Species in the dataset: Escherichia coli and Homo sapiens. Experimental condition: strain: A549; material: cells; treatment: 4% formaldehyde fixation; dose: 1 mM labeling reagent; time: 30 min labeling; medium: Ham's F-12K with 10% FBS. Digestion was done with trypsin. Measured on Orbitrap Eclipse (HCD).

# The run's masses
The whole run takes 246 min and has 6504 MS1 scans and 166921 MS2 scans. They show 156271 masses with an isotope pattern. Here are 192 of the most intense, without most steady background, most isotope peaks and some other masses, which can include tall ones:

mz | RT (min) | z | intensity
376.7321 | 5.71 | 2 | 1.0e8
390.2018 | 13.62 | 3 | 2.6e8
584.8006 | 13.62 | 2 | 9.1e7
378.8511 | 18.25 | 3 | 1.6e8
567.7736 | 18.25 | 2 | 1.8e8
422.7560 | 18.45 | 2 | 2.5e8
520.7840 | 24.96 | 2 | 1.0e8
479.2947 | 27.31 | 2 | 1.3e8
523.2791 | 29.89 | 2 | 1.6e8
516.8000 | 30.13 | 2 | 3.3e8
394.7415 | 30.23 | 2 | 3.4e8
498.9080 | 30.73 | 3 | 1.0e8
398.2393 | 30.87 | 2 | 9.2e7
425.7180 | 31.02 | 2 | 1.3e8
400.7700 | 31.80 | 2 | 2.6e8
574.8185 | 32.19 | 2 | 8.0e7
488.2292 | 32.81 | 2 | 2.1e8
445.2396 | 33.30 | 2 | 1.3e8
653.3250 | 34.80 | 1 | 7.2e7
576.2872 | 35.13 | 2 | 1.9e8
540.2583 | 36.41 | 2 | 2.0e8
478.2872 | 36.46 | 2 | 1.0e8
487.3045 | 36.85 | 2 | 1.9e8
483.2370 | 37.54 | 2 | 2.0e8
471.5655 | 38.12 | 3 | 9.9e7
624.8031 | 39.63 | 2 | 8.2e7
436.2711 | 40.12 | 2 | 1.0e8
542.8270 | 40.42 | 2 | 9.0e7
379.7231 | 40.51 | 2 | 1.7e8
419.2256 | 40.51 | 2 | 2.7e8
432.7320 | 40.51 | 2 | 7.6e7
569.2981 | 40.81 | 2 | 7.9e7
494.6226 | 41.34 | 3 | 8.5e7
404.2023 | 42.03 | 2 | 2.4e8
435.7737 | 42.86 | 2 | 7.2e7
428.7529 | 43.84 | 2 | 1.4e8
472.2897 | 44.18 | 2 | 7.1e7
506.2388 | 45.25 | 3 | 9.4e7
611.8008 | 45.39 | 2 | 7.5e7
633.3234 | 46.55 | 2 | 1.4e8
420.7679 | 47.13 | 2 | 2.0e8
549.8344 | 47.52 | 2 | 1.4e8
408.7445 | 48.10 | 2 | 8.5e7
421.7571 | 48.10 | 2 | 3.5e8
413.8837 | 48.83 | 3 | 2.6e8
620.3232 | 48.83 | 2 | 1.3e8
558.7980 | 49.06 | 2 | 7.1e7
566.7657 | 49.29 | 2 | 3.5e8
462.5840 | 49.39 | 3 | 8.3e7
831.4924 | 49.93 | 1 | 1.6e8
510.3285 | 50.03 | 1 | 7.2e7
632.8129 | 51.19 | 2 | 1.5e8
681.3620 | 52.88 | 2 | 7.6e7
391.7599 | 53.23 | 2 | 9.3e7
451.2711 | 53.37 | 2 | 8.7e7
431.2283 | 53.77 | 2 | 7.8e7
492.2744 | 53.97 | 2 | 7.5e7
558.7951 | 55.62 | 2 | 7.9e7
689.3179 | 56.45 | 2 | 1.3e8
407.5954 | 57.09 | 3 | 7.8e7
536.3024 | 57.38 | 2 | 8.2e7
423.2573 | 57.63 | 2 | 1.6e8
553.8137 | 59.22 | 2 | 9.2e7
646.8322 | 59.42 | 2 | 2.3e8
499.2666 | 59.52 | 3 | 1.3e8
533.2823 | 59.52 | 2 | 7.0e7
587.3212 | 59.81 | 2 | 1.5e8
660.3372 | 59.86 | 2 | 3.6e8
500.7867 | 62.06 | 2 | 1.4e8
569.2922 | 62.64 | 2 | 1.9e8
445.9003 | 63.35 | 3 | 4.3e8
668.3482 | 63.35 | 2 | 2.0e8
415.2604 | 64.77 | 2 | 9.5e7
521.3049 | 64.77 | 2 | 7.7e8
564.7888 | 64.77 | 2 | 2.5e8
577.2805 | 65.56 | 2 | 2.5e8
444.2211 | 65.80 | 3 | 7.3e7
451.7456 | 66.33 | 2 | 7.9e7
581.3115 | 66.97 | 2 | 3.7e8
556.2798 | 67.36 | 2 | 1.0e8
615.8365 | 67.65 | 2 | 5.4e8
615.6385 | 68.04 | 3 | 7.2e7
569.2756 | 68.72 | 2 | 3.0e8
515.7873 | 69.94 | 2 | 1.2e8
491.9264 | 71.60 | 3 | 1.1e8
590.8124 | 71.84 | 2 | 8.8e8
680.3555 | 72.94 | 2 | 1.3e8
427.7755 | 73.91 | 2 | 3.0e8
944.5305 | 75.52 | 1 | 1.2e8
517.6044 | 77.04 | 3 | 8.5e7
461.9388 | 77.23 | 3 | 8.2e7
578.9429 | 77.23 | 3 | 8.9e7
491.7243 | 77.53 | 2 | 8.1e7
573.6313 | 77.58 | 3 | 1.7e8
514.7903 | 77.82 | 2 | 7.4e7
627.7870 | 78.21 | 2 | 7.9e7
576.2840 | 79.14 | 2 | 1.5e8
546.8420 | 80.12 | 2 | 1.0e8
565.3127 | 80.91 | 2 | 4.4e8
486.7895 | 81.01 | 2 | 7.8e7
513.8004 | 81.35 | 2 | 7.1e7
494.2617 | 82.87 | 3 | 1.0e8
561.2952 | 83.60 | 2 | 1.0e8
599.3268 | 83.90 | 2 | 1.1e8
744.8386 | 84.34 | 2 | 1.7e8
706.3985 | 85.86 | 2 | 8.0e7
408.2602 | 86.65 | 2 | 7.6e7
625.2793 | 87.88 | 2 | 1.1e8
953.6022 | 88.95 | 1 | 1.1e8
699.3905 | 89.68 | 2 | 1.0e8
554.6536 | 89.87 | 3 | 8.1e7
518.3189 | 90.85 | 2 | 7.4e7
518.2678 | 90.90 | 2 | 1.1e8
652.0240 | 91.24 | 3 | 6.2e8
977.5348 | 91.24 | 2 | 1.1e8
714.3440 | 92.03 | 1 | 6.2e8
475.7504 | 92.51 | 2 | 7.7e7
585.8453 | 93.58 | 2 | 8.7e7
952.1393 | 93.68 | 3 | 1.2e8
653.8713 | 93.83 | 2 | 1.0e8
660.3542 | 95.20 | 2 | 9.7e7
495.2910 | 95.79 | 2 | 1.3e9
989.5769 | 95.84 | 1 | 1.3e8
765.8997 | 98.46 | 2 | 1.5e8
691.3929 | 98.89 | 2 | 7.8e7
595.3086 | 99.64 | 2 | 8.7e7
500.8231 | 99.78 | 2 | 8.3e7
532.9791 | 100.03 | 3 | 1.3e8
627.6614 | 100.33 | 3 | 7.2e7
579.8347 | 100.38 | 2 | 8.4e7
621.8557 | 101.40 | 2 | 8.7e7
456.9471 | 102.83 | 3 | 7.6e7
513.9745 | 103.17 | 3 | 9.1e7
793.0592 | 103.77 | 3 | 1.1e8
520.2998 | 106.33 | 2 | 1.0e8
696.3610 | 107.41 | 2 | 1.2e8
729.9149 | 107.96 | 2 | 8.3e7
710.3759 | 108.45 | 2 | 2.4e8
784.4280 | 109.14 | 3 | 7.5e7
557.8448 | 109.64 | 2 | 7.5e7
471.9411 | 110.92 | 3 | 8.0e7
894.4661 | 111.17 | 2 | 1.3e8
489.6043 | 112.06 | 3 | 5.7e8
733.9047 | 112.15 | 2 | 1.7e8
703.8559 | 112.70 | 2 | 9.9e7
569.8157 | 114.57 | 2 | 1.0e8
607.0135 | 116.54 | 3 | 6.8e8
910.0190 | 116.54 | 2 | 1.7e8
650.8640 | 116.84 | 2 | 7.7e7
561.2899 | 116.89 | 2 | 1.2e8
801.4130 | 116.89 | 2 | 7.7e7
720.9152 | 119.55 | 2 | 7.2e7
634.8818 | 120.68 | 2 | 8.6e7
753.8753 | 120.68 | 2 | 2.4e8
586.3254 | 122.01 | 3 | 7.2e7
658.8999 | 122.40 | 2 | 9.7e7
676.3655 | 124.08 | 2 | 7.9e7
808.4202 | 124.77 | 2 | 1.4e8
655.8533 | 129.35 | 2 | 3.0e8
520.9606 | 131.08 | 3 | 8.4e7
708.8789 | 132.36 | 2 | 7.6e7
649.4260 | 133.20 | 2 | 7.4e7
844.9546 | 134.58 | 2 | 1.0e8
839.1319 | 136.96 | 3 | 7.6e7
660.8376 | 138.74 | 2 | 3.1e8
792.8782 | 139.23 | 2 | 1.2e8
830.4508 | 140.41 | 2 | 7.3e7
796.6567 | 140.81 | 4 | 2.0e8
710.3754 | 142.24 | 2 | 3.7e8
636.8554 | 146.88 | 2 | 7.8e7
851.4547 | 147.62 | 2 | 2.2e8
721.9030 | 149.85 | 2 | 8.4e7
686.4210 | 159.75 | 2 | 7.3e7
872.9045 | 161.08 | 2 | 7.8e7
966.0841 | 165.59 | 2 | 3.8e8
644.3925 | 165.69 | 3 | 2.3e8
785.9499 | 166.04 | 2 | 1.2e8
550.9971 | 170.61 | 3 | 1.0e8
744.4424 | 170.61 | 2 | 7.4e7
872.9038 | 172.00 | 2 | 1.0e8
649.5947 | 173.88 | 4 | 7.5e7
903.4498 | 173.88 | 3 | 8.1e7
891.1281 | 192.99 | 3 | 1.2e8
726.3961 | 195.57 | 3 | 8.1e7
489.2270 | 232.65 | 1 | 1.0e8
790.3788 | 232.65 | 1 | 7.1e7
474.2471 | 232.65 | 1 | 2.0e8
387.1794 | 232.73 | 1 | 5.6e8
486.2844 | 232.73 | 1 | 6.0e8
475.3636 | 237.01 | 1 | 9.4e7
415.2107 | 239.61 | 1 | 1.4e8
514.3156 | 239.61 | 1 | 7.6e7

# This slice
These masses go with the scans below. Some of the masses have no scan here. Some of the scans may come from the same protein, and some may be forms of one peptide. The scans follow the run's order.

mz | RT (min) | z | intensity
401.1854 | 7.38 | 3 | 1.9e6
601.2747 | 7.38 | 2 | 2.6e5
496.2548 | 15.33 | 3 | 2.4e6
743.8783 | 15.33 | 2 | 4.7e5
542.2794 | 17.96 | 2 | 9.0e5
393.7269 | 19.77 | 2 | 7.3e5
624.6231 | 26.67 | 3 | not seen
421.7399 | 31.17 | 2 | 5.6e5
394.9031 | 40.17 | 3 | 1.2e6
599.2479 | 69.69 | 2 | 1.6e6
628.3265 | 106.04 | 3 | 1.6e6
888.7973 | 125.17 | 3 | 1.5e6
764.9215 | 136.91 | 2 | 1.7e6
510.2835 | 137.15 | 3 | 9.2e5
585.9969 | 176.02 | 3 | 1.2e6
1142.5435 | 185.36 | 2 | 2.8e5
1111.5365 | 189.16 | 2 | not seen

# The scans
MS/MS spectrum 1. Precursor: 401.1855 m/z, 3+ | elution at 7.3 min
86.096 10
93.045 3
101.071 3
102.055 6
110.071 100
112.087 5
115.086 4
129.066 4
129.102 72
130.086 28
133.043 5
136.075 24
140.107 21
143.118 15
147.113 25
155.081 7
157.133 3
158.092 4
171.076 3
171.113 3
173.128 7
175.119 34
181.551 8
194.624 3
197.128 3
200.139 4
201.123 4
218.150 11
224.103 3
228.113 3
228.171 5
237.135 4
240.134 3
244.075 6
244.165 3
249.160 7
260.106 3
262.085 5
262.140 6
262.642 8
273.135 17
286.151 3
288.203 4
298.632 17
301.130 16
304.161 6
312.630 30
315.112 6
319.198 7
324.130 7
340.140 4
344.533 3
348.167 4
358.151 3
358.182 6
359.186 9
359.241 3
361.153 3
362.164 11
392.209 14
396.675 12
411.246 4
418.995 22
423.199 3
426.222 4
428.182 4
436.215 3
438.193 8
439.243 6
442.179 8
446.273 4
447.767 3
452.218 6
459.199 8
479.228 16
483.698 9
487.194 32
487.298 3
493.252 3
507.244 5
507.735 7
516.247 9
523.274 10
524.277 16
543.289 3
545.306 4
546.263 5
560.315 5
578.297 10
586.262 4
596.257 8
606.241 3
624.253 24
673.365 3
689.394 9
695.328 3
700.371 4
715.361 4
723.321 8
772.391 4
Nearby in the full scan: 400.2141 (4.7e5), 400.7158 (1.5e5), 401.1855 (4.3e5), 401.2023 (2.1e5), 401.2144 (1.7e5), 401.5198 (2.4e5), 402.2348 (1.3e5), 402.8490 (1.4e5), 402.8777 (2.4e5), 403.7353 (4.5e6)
Ranked matches:
- HYGEHVC(+57.02)TAK (confidence 0.99)
Matched peaks:
102.055  immonium E
110.071  immonium H
129.102  y1-H2O
130.086  y1-NH3
133.043  immonium C(cam)
136.075  immonium Y
147.113  y1
200.139  y2-H2O
201.123  y2-NH3
218.150  y2
237.135  int(HV)
244.075  int(C(+57.02)T-H2O)
260.106  int(VC(+57.02))
262.085  int(C(+57.02)T)
273.135  a2
301.130  b2
312.630  b5(2+)
319.198  y3
324.130  int(GEH)
340.140  b3-H2O
358.151  b3
358.182  y6(2+)
361.153  int(VC(+57.02)T)
362.164  b6(2+)
423.199  int(GEHV)
442.179  b7(2+)
459.199  a4
479.228  y4
483.698  b8-H2O(2+)
487.194  b4
578.297  y5
596.257  a5
606.241  b5-H2O
624.253  b5
695.328  a6
715.361  y6
723.321  b6

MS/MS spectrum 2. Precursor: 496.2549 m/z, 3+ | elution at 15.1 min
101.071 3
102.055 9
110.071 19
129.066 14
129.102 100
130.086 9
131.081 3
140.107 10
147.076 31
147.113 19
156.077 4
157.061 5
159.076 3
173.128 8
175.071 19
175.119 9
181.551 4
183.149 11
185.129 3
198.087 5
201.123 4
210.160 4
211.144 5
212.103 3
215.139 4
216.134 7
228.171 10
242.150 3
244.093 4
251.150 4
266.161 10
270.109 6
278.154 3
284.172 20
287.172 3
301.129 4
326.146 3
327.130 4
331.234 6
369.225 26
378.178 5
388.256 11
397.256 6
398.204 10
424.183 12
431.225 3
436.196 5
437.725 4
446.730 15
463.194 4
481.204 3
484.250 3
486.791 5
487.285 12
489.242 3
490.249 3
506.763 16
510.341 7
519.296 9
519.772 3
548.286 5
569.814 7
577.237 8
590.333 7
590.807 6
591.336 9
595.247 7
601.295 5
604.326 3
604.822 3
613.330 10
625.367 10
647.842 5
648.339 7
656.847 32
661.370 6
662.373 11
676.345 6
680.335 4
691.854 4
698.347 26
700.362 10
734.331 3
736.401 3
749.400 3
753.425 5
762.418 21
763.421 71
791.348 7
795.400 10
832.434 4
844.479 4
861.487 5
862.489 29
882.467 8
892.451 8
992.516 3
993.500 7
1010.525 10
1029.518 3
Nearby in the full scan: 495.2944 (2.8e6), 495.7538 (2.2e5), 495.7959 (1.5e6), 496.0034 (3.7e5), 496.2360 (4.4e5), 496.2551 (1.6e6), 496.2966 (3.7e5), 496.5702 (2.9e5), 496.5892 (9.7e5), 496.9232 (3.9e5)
Ranked matches:
- SSSSKQEQDLLHK (confidence 0.99)
Matched peaks:
101.071  immonium Q
102.055  immonium E
110.071  immonium H
129.102  y1-H2O
130.086  y1-NH3
147.076  a2
147.113  y1
157.061  b2-H2O
175.071  b2
244.093  b3-H2O
266.161  y2-H2O
284.172  y2
397.256  y3
431.225  int(SSKQ)
490.249  prec-H2O(3+)
510.341  y4
569.814  y9(2+)
604.326  y10-H2O(2+)
604.822  y10-NH3(2+)
613.330  y10(2+)
625.367  y5
647.842  y11-H2O(2+)
648.339  y11-NH3(2+)
656.847  y11(2+)
691.854  y12-NH3(2+)
700.362  y12(2+)
734.331  b7
736.401  y6-NH3
753.425  y6
882.467  y7
992.516  y8-H2O
993.500  y8-NH3
1010.525  y8

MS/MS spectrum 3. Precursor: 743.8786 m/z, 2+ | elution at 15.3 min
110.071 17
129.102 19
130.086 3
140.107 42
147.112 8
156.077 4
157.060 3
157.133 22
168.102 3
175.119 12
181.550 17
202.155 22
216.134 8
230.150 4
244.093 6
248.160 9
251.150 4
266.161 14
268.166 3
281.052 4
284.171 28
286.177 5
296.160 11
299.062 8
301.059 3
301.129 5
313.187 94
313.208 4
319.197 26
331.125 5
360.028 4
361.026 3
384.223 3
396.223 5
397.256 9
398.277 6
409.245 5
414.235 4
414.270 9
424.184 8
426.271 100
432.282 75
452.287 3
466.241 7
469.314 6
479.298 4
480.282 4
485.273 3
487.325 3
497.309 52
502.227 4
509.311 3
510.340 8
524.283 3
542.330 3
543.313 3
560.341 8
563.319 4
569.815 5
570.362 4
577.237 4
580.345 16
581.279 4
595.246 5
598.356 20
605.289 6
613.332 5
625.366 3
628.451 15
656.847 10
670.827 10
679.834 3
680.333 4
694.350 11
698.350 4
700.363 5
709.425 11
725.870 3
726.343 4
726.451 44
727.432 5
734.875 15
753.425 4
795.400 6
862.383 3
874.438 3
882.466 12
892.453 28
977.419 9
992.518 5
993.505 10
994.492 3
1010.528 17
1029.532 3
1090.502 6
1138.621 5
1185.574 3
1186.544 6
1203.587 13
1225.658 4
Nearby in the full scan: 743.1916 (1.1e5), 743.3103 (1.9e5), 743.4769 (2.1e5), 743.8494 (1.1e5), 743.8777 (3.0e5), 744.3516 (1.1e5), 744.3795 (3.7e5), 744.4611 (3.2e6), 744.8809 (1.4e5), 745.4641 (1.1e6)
The same neutral mass as scan 2, in a different charge state and at about the same time. Shared peaks include that scan's y5, y6, y7, y8, y9(2+), y10(2+), y11(2+) and y12(2+).
Ranked matches:
- SSSSKQEQDLLHK (confidence 0.99)
Matched peaks:
110.071  immonium H
129.102  y1-H2O
130.086  y1-NH3
147.112  y1
157.060  b2-H2O
244.093  b3-H2O
266.161  y2-H2O
284.171  y2
331.125  b4-H2O
397.256  y3
510.340  y4
569.815  y9(2+)
605.289  b6
613.332  y10(2+)
625.366  y5
656.847  y11(2+)
670.827  b12(2+)
700.363  y12(2+)
734.875  prec-H2O(2+)
753.425  y6
862.383  b8
882.466  y7
977.419  b9
992.518  y8-H2O
993.505  y8-NH3
1010.528  y8
1090.502  b10
1138.621  y9
1185.574  b11-H2O
1203.587  b11
1225.658  y10

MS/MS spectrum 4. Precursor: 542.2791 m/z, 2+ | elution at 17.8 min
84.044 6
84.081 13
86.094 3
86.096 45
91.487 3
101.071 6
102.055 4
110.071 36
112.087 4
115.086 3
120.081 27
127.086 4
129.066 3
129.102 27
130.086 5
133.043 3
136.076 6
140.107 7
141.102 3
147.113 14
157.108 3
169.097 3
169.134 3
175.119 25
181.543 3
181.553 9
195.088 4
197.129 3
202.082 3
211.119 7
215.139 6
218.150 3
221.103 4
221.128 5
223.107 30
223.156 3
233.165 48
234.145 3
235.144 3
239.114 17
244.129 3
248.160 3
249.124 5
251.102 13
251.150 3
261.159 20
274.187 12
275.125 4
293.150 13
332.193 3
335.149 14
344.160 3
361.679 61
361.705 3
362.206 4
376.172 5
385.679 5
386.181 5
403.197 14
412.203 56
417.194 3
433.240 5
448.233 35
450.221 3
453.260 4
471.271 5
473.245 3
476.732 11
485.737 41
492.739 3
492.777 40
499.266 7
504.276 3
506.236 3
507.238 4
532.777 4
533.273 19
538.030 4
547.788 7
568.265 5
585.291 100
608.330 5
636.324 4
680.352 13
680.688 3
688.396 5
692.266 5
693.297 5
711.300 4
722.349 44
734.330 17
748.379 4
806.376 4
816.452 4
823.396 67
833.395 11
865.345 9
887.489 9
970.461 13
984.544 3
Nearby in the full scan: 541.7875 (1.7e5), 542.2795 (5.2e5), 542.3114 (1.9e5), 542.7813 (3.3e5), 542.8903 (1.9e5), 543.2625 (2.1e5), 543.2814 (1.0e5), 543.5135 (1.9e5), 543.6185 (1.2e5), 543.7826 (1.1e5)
Ranked matches:
- IFTHHLC(+57.02)R (confidence 0.99)
Matched peaks:
86.096  immonium L/I
110.071  immonium H
112.087  immonium R-NH3
120.081  immonium F
133.043  immonium C(cam)
157.108  y1-H2O
175.119  y1
211.119  int(TH-CO)
221.103  int(TH-H2O)
221.128  int(FT-CO)
223.156  int(HL-CO)
233.165  a2
239.114  int(TH)
249.124  int(FT)
251.150  int(HL)
261.159  b2
275.125  int(HH)
293.150  y4(2+)
335.149  y2
361.679  y5(2+)
362.206  b3
376.172  int(THH)
386.181  int(FTH)
403.197  y6-H2O(2+)
412.203  y6(2+)
448.233  y3
471.271  a4
476.732  y7-H2O(2+)
485.737  y7(2+)
499.266  b4
533.273  prec-H2O(2+)
568.265  y4-NH3
585.291  y4
608.330  a5
636.324  b5
722.349  y5
806.376  y6-NH3
823.396  y6
970.461  y7

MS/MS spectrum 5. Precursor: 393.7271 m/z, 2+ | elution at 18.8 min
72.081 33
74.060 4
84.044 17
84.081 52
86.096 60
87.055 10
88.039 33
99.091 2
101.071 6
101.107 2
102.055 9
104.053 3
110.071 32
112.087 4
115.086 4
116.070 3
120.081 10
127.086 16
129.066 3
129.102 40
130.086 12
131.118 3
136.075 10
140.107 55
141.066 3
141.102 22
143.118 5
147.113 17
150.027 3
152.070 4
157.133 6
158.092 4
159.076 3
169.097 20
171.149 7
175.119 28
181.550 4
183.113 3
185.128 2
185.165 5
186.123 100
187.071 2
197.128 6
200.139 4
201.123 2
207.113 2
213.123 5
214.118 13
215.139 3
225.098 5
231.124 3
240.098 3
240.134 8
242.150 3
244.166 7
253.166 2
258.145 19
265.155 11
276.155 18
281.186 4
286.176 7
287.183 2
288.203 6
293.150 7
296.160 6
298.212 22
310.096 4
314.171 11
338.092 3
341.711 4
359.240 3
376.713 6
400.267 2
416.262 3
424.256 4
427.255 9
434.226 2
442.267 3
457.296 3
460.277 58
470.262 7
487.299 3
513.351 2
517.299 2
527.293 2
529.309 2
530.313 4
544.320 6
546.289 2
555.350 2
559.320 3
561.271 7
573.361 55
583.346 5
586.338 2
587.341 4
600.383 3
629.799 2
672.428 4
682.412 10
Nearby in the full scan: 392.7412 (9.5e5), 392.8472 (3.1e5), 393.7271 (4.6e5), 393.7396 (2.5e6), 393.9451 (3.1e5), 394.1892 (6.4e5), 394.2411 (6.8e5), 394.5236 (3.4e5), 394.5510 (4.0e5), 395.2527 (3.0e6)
Ranked matches:
- SLGEKPR (confidence 0.70)
Matched peaks:
84.044  immonium E-H2O
84.081  immonium K-NH3
86.096  immonium L/I
101.107  immonium K
102.055  immonium E
112.087  immonium R-NH3
158.092  y1-NH3
175.119  y1
183.113  b2-H2O
201.123  b2
240.134  b3-H2O
258.145  b3
265.155  y4(2+)
400.267  y3
529.309  y4

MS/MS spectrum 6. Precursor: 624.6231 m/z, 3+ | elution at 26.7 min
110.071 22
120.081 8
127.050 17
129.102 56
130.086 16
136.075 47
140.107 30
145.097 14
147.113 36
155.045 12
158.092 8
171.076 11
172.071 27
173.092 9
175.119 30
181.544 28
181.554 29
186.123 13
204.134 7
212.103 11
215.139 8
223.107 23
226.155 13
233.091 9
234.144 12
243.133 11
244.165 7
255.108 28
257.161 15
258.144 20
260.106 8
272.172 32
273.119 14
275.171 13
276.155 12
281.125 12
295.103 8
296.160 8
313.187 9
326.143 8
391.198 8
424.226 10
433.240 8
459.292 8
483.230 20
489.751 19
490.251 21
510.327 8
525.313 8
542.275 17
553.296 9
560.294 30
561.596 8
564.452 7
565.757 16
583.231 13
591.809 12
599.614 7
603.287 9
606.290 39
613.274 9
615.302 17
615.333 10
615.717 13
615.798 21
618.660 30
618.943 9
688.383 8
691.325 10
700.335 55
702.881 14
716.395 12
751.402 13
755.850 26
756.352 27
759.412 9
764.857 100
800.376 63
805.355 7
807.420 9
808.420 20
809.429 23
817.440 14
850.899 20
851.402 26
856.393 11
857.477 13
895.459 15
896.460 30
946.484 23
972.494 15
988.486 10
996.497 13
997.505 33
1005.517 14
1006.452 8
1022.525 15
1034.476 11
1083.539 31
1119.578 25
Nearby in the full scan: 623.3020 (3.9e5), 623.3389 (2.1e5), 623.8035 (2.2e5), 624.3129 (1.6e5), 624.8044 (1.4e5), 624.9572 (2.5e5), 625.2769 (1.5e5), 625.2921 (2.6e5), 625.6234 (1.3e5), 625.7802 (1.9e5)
Ranked matches:
- GNTAEGC(+57.02)VHETQEK(+56.03)QK (confidence 0.90)
Matched peaks:
110.071  immonium H
129.102  y1-H2O
130.086  y1-NH3
147.113  y1
155.045  b2-NH3
172.071  b2
255.108  b3-H2O
257.161  y2-H2O
258.144  y2-NH3
273.119  b3
275.171  y2
326.143  b4-H2O
459.292  y3
542.275  y8(2+)
591.809  y9(2+)
618.943  prec-NH3(3+)
691.325  y11-H2O(2+)
700.335  y11(2+)
716.395  y5
755.850  y12-H2O(2+)
756.352  y12-H2O(2+) 13C
764.857  y12(2+)
800.376  y13(2+)
817.440  y6
850.899  y14(2+)
851.402  y14(2+) 13C
946.484  y7
1083.539  y8

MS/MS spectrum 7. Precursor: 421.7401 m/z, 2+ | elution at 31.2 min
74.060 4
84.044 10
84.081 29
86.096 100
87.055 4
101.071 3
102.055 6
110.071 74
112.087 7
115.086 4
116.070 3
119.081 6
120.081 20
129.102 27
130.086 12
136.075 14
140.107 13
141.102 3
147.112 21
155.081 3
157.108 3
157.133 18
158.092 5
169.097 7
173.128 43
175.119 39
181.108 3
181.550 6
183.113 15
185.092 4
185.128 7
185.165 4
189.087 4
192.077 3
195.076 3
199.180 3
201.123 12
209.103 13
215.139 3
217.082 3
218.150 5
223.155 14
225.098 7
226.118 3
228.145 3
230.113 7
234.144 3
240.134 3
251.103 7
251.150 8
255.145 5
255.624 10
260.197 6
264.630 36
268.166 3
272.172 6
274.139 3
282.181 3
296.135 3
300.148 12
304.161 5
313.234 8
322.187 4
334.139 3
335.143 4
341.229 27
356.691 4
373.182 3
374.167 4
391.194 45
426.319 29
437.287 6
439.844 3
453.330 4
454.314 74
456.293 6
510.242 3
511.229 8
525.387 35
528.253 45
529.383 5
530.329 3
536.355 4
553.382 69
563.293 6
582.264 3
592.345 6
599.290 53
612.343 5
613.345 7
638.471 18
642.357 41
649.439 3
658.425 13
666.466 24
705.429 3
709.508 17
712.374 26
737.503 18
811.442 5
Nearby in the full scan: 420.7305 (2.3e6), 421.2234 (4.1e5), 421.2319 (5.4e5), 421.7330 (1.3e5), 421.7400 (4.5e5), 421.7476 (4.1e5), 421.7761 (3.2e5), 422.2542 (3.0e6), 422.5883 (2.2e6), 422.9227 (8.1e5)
Ranked matches:
- SLGEK(+56.03)PR (confidence 0.35)
Matched peaks:
84.044  immonium E-H2O
86.096  immonium L/I
102.055  immonium E
112.087  immonium R-NH3
157.108  y1-H2O
158.092  y1-NH3
173.128  a2
175.119  y1
183.113  b2-H2O
201.123  b2
240.134  b3-H2O
255.145  y2-NH3
272.172  y2
456.293  y3
642.357  y5

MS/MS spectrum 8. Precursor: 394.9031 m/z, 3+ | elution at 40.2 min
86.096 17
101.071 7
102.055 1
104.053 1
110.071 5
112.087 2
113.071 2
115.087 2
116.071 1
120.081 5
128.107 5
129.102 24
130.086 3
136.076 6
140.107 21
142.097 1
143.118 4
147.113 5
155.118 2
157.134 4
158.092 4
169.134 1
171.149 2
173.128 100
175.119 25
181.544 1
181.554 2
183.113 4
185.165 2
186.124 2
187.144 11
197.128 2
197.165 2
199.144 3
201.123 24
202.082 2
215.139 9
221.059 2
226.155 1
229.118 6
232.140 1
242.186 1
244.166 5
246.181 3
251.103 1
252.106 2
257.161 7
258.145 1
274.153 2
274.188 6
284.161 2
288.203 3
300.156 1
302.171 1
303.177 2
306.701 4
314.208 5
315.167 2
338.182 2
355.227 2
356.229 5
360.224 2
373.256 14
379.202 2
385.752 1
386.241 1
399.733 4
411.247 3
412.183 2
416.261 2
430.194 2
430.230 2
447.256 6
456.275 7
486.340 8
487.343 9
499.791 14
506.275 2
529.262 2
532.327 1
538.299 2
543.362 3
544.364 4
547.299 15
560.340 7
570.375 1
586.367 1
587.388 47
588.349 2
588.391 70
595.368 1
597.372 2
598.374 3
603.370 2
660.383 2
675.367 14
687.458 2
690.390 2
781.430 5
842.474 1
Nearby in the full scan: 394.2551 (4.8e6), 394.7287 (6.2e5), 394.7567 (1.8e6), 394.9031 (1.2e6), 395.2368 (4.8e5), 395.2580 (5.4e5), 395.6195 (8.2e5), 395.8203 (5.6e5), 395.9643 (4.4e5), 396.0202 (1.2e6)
Ranked matches:
- K(+56.03)SLGEK(+56.03)PRR (confidence 0.40)
Matched peaks:
86.096  immonium L/I
102.055  immonium E
112.087  immonium R-NH3
157.134  a1
158.092  y1-NH3
175.119  y1
244.166  a2
306.701  y4(2+)
399.733  y6(2+)
411.247  y3-NH3
456.275  y7(2+)
499.791  y8(2+)
595.368  y4-NH3
781.430  y6-NH3

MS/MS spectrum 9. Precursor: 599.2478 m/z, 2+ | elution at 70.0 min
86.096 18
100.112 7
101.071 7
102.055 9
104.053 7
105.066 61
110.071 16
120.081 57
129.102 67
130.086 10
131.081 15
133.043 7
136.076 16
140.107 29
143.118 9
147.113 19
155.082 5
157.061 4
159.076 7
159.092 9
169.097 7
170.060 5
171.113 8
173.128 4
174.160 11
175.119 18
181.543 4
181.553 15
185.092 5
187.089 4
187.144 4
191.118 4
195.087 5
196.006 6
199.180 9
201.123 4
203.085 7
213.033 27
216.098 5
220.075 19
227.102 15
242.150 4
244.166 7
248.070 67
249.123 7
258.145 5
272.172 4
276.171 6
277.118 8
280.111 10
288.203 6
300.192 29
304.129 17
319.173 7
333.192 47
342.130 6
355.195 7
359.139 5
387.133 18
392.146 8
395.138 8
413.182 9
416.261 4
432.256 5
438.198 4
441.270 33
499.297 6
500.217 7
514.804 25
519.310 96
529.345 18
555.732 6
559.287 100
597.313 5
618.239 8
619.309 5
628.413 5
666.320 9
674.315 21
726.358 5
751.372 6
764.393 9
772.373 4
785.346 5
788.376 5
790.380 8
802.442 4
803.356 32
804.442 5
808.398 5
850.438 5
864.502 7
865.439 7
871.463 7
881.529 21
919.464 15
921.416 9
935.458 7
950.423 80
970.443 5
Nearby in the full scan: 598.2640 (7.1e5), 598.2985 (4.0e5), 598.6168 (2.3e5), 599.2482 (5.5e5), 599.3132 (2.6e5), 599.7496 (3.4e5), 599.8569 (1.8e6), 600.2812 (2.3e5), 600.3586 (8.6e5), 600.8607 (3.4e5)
Ranked matches:
- SC(+57.02)FEDPEWK (confidence 0.99)
Matched peaks:
102.055  immonium E
120.081  immonium F
129.102  y1-H2O
130.086  y1-NH3
133.043  immonium C(cam)
147.113  y1
159.092  immonium W
220.075  a2
248.070  b2
333.192  y2
342.130  int(EDP)
392.146  int(FED)
395.138  b3
413.182  int(PEW)
555.732  y8(2+)
559.287  y4
674.315  y5
785.346  y6-H2O
803.356  y6
950.423  y7

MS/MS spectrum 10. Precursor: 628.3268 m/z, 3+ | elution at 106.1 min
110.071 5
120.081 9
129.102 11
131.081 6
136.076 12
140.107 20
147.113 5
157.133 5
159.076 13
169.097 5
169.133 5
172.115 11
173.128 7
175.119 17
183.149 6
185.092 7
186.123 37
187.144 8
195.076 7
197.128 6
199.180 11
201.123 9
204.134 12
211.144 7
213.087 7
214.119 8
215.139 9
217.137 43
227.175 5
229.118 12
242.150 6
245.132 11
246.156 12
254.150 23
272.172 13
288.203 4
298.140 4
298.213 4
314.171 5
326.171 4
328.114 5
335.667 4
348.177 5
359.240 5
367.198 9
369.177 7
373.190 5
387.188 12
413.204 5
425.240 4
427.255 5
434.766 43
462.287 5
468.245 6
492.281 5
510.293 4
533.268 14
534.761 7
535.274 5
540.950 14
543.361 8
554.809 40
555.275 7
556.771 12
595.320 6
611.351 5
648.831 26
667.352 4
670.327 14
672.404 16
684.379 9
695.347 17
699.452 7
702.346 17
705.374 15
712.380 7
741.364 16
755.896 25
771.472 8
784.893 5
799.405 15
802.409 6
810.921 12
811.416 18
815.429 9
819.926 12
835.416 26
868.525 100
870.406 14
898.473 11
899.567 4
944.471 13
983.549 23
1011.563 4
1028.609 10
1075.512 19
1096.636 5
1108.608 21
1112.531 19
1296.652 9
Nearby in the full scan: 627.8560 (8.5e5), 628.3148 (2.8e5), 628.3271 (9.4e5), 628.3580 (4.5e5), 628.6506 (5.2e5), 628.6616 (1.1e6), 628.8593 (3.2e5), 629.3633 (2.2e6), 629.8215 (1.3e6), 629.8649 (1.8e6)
Ranked matches:
- MLQTLK(+56.03)ELEAHSAEAR (confidence 0.90)
Matched peaks:
110.071  immonium H
175.119  y1
217.137  a2
245.132  b2
246.156  y2
314.171  int(LEA)
335.667  y6(2+)
373.190  b3
427.255  int(LK(+56.03)E)
533.268  y5
556.771  y10(2+)
648.831  y11(2+)
670.327  y6
705.374  y12(2+)
741.364  y7
755.896  y13(2+)
810.921  y14-H2O(2+)
811.416  y14-NH3(2+)
819.926  y14(2+)
870.406  y8
1112.531  y10
1296.652  y11

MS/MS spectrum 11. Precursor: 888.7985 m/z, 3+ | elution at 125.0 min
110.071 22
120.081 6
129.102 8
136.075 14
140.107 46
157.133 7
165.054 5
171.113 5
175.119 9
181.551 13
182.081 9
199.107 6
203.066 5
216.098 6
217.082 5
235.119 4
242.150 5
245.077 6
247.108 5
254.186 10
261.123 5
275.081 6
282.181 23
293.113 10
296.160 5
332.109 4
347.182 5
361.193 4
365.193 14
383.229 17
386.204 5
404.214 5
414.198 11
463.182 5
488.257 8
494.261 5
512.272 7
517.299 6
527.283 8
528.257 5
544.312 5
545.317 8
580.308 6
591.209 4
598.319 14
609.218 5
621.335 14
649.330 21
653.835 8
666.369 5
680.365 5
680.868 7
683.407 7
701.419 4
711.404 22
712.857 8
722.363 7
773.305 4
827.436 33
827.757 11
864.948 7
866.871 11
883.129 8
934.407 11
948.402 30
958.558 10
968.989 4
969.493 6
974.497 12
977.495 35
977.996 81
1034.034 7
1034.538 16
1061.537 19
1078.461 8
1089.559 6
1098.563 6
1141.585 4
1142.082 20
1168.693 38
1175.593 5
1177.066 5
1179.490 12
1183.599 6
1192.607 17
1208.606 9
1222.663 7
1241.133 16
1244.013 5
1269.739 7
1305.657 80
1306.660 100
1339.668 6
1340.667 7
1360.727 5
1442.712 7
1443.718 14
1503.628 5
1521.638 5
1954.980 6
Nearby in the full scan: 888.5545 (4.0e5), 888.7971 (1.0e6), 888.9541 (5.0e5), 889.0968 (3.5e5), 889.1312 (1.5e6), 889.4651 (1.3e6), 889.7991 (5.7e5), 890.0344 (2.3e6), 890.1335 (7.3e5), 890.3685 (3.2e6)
Ranked matches:
- K(+56.03)PTSQIPETK(+56.03)HPFSFPLENQAR (confidence 0.90)
Matched peaks:
110.071  immonium H
120.081  immonium F
157.133  a1
175.119  y1
254.186  a2
282.181  b2
383.229  b3
414.198  int(PTSQ)
488.257  y4
512.272  int(PETK(+56.03))
527.283  int(PTSQI)
580.308  b5-H2O
598.319  b5
649.330  int(PETK(+56.03)H)
680.365  b11(2+)
680.868  b11(2+) 13C
683.407  a6
711.404  b6
712.857  y12-H2O(2+)
827.436  y7
883.129  prec-NH3(3+)
968.989  y16-NH3(2+)
969.493  y16-NH3(2+) 13C
974.497  y8
977.495  y16(2+)
1034.034  y17(2+)
1034.538  y17(2+) 13C
1061.537  y9
1089.559  y18-NH3(2+)
1141.585  y19(2+)
1183.599  y20-NH3(2+)
1208.606  y10
1222.663  b10
1305.657  y11
1306.660  y11 13C
1442.712  y12

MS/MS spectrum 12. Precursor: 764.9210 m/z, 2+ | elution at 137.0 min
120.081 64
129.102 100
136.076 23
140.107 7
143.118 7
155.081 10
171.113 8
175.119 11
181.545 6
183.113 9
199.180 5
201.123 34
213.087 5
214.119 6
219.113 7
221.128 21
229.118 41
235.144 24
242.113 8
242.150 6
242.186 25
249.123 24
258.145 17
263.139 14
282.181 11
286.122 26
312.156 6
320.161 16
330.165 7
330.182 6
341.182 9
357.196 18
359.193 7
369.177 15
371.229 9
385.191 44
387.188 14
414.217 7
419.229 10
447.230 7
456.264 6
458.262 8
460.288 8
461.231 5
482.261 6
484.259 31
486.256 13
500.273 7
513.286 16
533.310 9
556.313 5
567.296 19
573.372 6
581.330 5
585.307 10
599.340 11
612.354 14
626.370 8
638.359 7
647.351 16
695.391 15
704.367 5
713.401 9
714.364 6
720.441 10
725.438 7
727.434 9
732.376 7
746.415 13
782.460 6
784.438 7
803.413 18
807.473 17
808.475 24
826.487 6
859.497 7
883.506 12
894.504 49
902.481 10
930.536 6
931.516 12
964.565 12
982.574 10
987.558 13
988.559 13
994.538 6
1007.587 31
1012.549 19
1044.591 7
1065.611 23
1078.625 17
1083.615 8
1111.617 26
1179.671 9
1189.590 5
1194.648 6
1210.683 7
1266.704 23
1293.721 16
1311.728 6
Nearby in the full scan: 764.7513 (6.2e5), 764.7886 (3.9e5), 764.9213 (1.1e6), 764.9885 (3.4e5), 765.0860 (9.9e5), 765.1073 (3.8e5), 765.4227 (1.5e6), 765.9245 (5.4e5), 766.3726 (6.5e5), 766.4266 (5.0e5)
Ranked matches:
- VYSTALSSFLTK(+56.03)R (confidence 0.90)
Matched peaks:
120.081  immonium F
136.076  immonium Y
175.119  y1
235.144  a2
263.139  b2
359.193  int(ALSS)
460.288  y3
573.372  y4
581.330  y10-H2O(2+)
704.367  b7-H2O
720.441  y5
807.473  y6
894.504  y7
1007.587  y8
1078.625  y9
1179.671  y10
1266.704  y11

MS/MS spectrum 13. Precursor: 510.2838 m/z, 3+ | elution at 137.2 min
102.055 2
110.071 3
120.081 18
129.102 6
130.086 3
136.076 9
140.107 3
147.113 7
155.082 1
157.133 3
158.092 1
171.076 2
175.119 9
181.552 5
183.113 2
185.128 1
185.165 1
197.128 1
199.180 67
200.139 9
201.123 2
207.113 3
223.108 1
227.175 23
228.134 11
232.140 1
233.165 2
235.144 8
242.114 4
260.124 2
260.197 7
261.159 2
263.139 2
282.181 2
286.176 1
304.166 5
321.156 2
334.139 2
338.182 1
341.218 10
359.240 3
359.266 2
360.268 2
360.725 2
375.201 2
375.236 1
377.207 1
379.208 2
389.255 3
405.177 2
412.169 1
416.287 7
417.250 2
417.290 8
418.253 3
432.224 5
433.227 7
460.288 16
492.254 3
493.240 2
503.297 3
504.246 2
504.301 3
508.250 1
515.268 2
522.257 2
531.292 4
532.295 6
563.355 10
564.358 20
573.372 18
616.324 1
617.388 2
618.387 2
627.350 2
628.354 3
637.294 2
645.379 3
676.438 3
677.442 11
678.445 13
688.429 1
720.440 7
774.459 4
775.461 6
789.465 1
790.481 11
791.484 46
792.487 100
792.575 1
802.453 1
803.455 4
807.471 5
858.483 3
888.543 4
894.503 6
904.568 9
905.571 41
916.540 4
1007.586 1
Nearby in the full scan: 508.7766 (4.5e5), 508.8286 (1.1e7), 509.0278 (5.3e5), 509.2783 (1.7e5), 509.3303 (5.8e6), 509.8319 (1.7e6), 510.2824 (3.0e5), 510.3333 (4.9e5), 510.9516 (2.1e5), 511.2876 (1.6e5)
Same neutral mass as scan 12, at another charge and at about the same time. The peaks in common include scan 12's b2, y1, y3, y4, y5, y6, y7 and y8.
Ranked matches:
- VYSTALSSFLTK(+56.03)R (confidence 0.75)
Matched peaks:
120.081  immonium F
136.076  immonium Y
158.092  y1-NH3
175.119  y1
235.144  a2
263.139  b2
359.240  y2
360.725  y5(2+)
460.288  y3
504.246  b5-H2O
504.301  y8(2+)
522.257  b5
573.372  y4
720.440  y5
789.465  y6-H2O
807.471  y6
894.503  y7
1007.586  y8

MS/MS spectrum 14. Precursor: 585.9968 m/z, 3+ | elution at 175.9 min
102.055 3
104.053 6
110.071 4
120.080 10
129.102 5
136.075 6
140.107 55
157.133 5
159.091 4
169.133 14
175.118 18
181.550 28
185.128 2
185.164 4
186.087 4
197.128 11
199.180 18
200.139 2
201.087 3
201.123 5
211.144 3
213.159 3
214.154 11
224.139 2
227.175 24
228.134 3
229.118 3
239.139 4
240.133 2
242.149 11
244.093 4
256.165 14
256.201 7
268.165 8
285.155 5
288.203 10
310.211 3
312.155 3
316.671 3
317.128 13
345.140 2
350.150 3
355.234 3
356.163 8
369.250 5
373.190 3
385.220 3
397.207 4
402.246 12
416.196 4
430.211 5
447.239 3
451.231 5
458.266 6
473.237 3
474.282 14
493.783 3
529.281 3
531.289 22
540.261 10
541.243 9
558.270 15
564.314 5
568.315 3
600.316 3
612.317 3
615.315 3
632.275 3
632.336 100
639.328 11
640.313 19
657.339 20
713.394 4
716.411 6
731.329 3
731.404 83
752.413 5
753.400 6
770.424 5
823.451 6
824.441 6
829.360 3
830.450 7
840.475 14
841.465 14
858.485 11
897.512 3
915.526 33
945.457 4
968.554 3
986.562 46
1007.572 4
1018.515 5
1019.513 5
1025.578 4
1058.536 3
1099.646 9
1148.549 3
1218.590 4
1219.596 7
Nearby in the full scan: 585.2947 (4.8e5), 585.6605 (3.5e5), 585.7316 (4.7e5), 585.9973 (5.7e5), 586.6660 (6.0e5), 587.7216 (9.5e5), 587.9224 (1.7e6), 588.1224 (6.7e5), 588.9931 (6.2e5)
Ranked matches:
- QLMGQVLAK(+56.03)VTENLR (confidence 0.90)
Matched peaks:
102.055  immonium E
104.053  immonium M
157.133  int(LA-CO)
175.118  y1
185.128  int(LA)
185.164  int(VL-CO)
186.087  int(GQ)
200.139  int(QV-CO)
201.123  int(VT)
213.159  int(VL)
214.154  a2
224.139  b2-H2O
228.134  int(QV)
242.149  b2
244.093  int(EN)
256.165  int(AK(+56.03))
285.155  int(GQV)
288.203  y2
316.671  y5(2+)
317.128  int(MGQ)
345.140  int(TEN)
355.234  int(AK(+56.03)V)
356.163  b3-NH3
369.250  int(LAK(+56.03))
373.190  b3
385.220  y3-NH3
402.246  y3
416.196  int(MGQV)
430.211  b4
458.266  y7(2+)
493.783  y8(2+)
531.289  y4
540.261  b5-H2O
541.243  b5-NH3
558.270  b5
615.315  y5-NH3
632.336  y5
639.328  b6-H2O
640.313  b6-NH3
657.339  b6
713.394  y6-H2O
731.404  y6
752.413  b7-H2O
753.400  b7-NH3
770.424  b7
823.451  b8-H2O
841.465  b8
897.512  y7-H2O
915.526  y7
968.554  y8-H2O
986.562  y8
1007.572  b9-H2O
1025.578  b9
1099.646  y9

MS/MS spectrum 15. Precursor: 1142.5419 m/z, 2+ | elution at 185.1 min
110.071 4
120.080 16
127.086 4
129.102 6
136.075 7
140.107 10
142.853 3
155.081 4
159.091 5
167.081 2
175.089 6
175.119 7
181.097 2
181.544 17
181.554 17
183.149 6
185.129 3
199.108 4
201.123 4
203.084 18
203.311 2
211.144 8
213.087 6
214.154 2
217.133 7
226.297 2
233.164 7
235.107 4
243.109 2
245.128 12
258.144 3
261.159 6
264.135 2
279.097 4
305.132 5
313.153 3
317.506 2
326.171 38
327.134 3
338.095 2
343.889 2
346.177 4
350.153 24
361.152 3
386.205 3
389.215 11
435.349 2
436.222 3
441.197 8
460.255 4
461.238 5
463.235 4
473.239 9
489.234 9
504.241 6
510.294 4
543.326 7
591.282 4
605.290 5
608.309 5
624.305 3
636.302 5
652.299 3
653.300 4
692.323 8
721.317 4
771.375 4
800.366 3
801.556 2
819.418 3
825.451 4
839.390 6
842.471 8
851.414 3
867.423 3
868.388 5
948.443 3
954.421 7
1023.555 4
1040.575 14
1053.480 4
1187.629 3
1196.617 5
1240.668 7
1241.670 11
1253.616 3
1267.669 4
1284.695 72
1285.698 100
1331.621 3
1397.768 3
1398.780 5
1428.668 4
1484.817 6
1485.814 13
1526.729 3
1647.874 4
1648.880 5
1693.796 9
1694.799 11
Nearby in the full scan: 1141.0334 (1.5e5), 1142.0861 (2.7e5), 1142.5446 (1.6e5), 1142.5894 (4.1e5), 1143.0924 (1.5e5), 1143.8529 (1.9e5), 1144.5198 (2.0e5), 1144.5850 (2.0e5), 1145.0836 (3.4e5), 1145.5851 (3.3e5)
Ranked matches:
- AMFLQPDLDSLVDFSTN(+0.98)NQK (confidence 0.95)
Matched peaks:
120.080  immonium F
129.102  y1-H2O
175.089  a2
203.084  b2
258.144  y2-NH3
350.153  b3
389.215  y3
463.235  b4
504.241  y4
605.290  y5
692.323  y6
839.390  y7
954.421  y8
1053.480  y9
1253.616  y11
1428.668  b13-NH3
1693.796  y15
1694.799  y15 13C

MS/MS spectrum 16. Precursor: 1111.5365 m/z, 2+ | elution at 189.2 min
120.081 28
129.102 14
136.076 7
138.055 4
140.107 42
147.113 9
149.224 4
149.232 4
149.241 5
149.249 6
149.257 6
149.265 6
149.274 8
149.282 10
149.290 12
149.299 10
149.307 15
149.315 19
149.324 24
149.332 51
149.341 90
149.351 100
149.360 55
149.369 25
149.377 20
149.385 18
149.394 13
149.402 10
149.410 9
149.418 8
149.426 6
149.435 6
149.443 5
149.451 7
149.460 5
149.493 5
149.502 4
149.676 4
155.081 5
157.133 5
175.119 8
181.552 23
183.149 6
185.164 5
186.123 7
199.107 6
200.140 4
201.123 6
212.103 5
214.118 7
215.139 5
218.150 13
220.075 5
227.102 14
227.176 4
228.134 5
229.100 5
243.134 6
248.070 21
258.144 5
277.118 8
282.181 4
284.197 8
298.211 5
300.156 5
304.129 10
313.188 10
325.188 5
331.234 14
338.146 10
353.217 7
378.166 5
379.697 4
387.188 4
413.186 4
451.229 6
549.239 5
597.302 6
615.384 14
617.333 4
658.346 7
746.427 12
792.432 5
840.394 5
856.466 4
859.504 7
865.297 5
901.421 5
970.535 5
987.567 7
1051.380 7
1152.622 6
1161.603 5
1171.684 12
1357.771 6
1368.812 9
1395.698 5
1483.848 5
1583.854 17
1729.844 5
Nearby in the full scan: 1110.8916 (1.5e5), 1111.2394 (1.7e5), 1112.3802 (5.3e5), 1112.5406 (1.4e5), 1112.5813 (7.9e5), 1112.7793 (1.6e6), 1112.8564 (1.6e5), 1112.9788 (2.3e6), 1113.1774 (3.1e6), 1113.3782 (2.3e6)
Relative to scan 9, this peptide measures about 1024.58 Da heavier. Shared peaks include scan 9's b2 and y1. Shifted by that mass: scan 9's y2 to 1357.771 (y11 here), y4 to 1583.854 (y13 here).
Ranked matches:
- SC(+57.02)FEDPEWK(+56.03)QLMGQVLAK (confidence 0.90)
Matched peaks:
120.081  immonium F
129.102  y1-H2O
147.113  y1
200.140  y2-H2O
201.123  y2-NH3
218.150  y2
220.075  a2
248.070  b2
331.234  y3
615.384  y6
746.427  y7
792.432  y13(2+)
859.504  y8
865.297  b7
970.535  y9-NH3
987.567  y9
1051.380  b8
1171.684  y10
1357.771  y11
1583.854  y13

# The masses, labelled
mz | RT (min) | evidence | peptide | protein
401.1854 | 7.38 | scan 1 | HYGEHVC(+57.02)TAK | MYBBP1A
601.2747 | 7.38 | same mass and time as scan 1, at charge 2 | HYGEHVC(+57.02)TAK | MYBBP1A
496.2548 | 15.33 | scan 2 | SSSSKQEQDLLHK | MYBBP1A
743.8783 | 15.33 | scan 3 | SSSSKQEQDLLHK | MYBBP1A
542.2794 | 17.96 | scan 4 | IFTHHLC(+57.02)R | MYBBP1A
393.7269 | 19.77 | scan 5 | SLGEKPR (uncertain) | MYBBP1A, if the peptide is right
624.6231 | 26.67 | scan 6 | GNTAEGC(+57.02)VHETQEK(+56.03)QK | MYBBP1A
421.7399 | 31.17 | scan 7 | SLGEK(+56.03)PR (only a guess) | MYBBP1A, if the peptide is right
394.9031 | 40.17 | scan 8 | K(+56.03)SLGEK(+56.03)PRR (only a guess) | MYBBP1A, if the peptide is right
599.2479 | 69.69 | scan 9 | SC(+57.02)FEDPEWK | MYBBP1A
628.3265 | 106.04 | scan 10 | MLQTLK(+56.03)ELEAHSAEAR | MYBBP1A
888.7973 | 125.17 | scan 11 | K(+56.03)PTSQIPETK(+56.03)HPFSFPLENQAR | MYBBP1A
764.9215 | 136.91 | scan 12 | VYSTALSSFLTK(+56.03)R | MYBBP1A
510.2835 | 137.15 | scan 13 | VYSTALSSFLTK(+56.03)R (uncertain) | MYBBP1A, if the peptide is right
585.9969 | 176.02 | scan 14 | QLMGQVLAK(+56.03)VTENLR | MYBBP1A
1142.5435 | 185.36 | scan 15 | AMFLQPDLDSLVDFSTN(+0.98)NQK | MYBBP1A
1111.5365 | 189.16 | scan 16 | SC(+57.02)FEDPEWK(+56.03)QLMGQVLAK | MYBBP1A

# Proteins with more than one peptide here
- Scans 1, 2, 3, 4, 6, 9, 10, 11, 12, 14, 15 and 16: 11 peptides of Myb-binding protein 1A (MYBBP1A, Q9BQG0). These scans cover residues 332-341, 412-431, 489-510, 576-591, 862-874, 878-885, 936-951, 977-989 and 1045-1068 of its 1328 residues. Scans 5, 7, 8 and 13 may belong here too.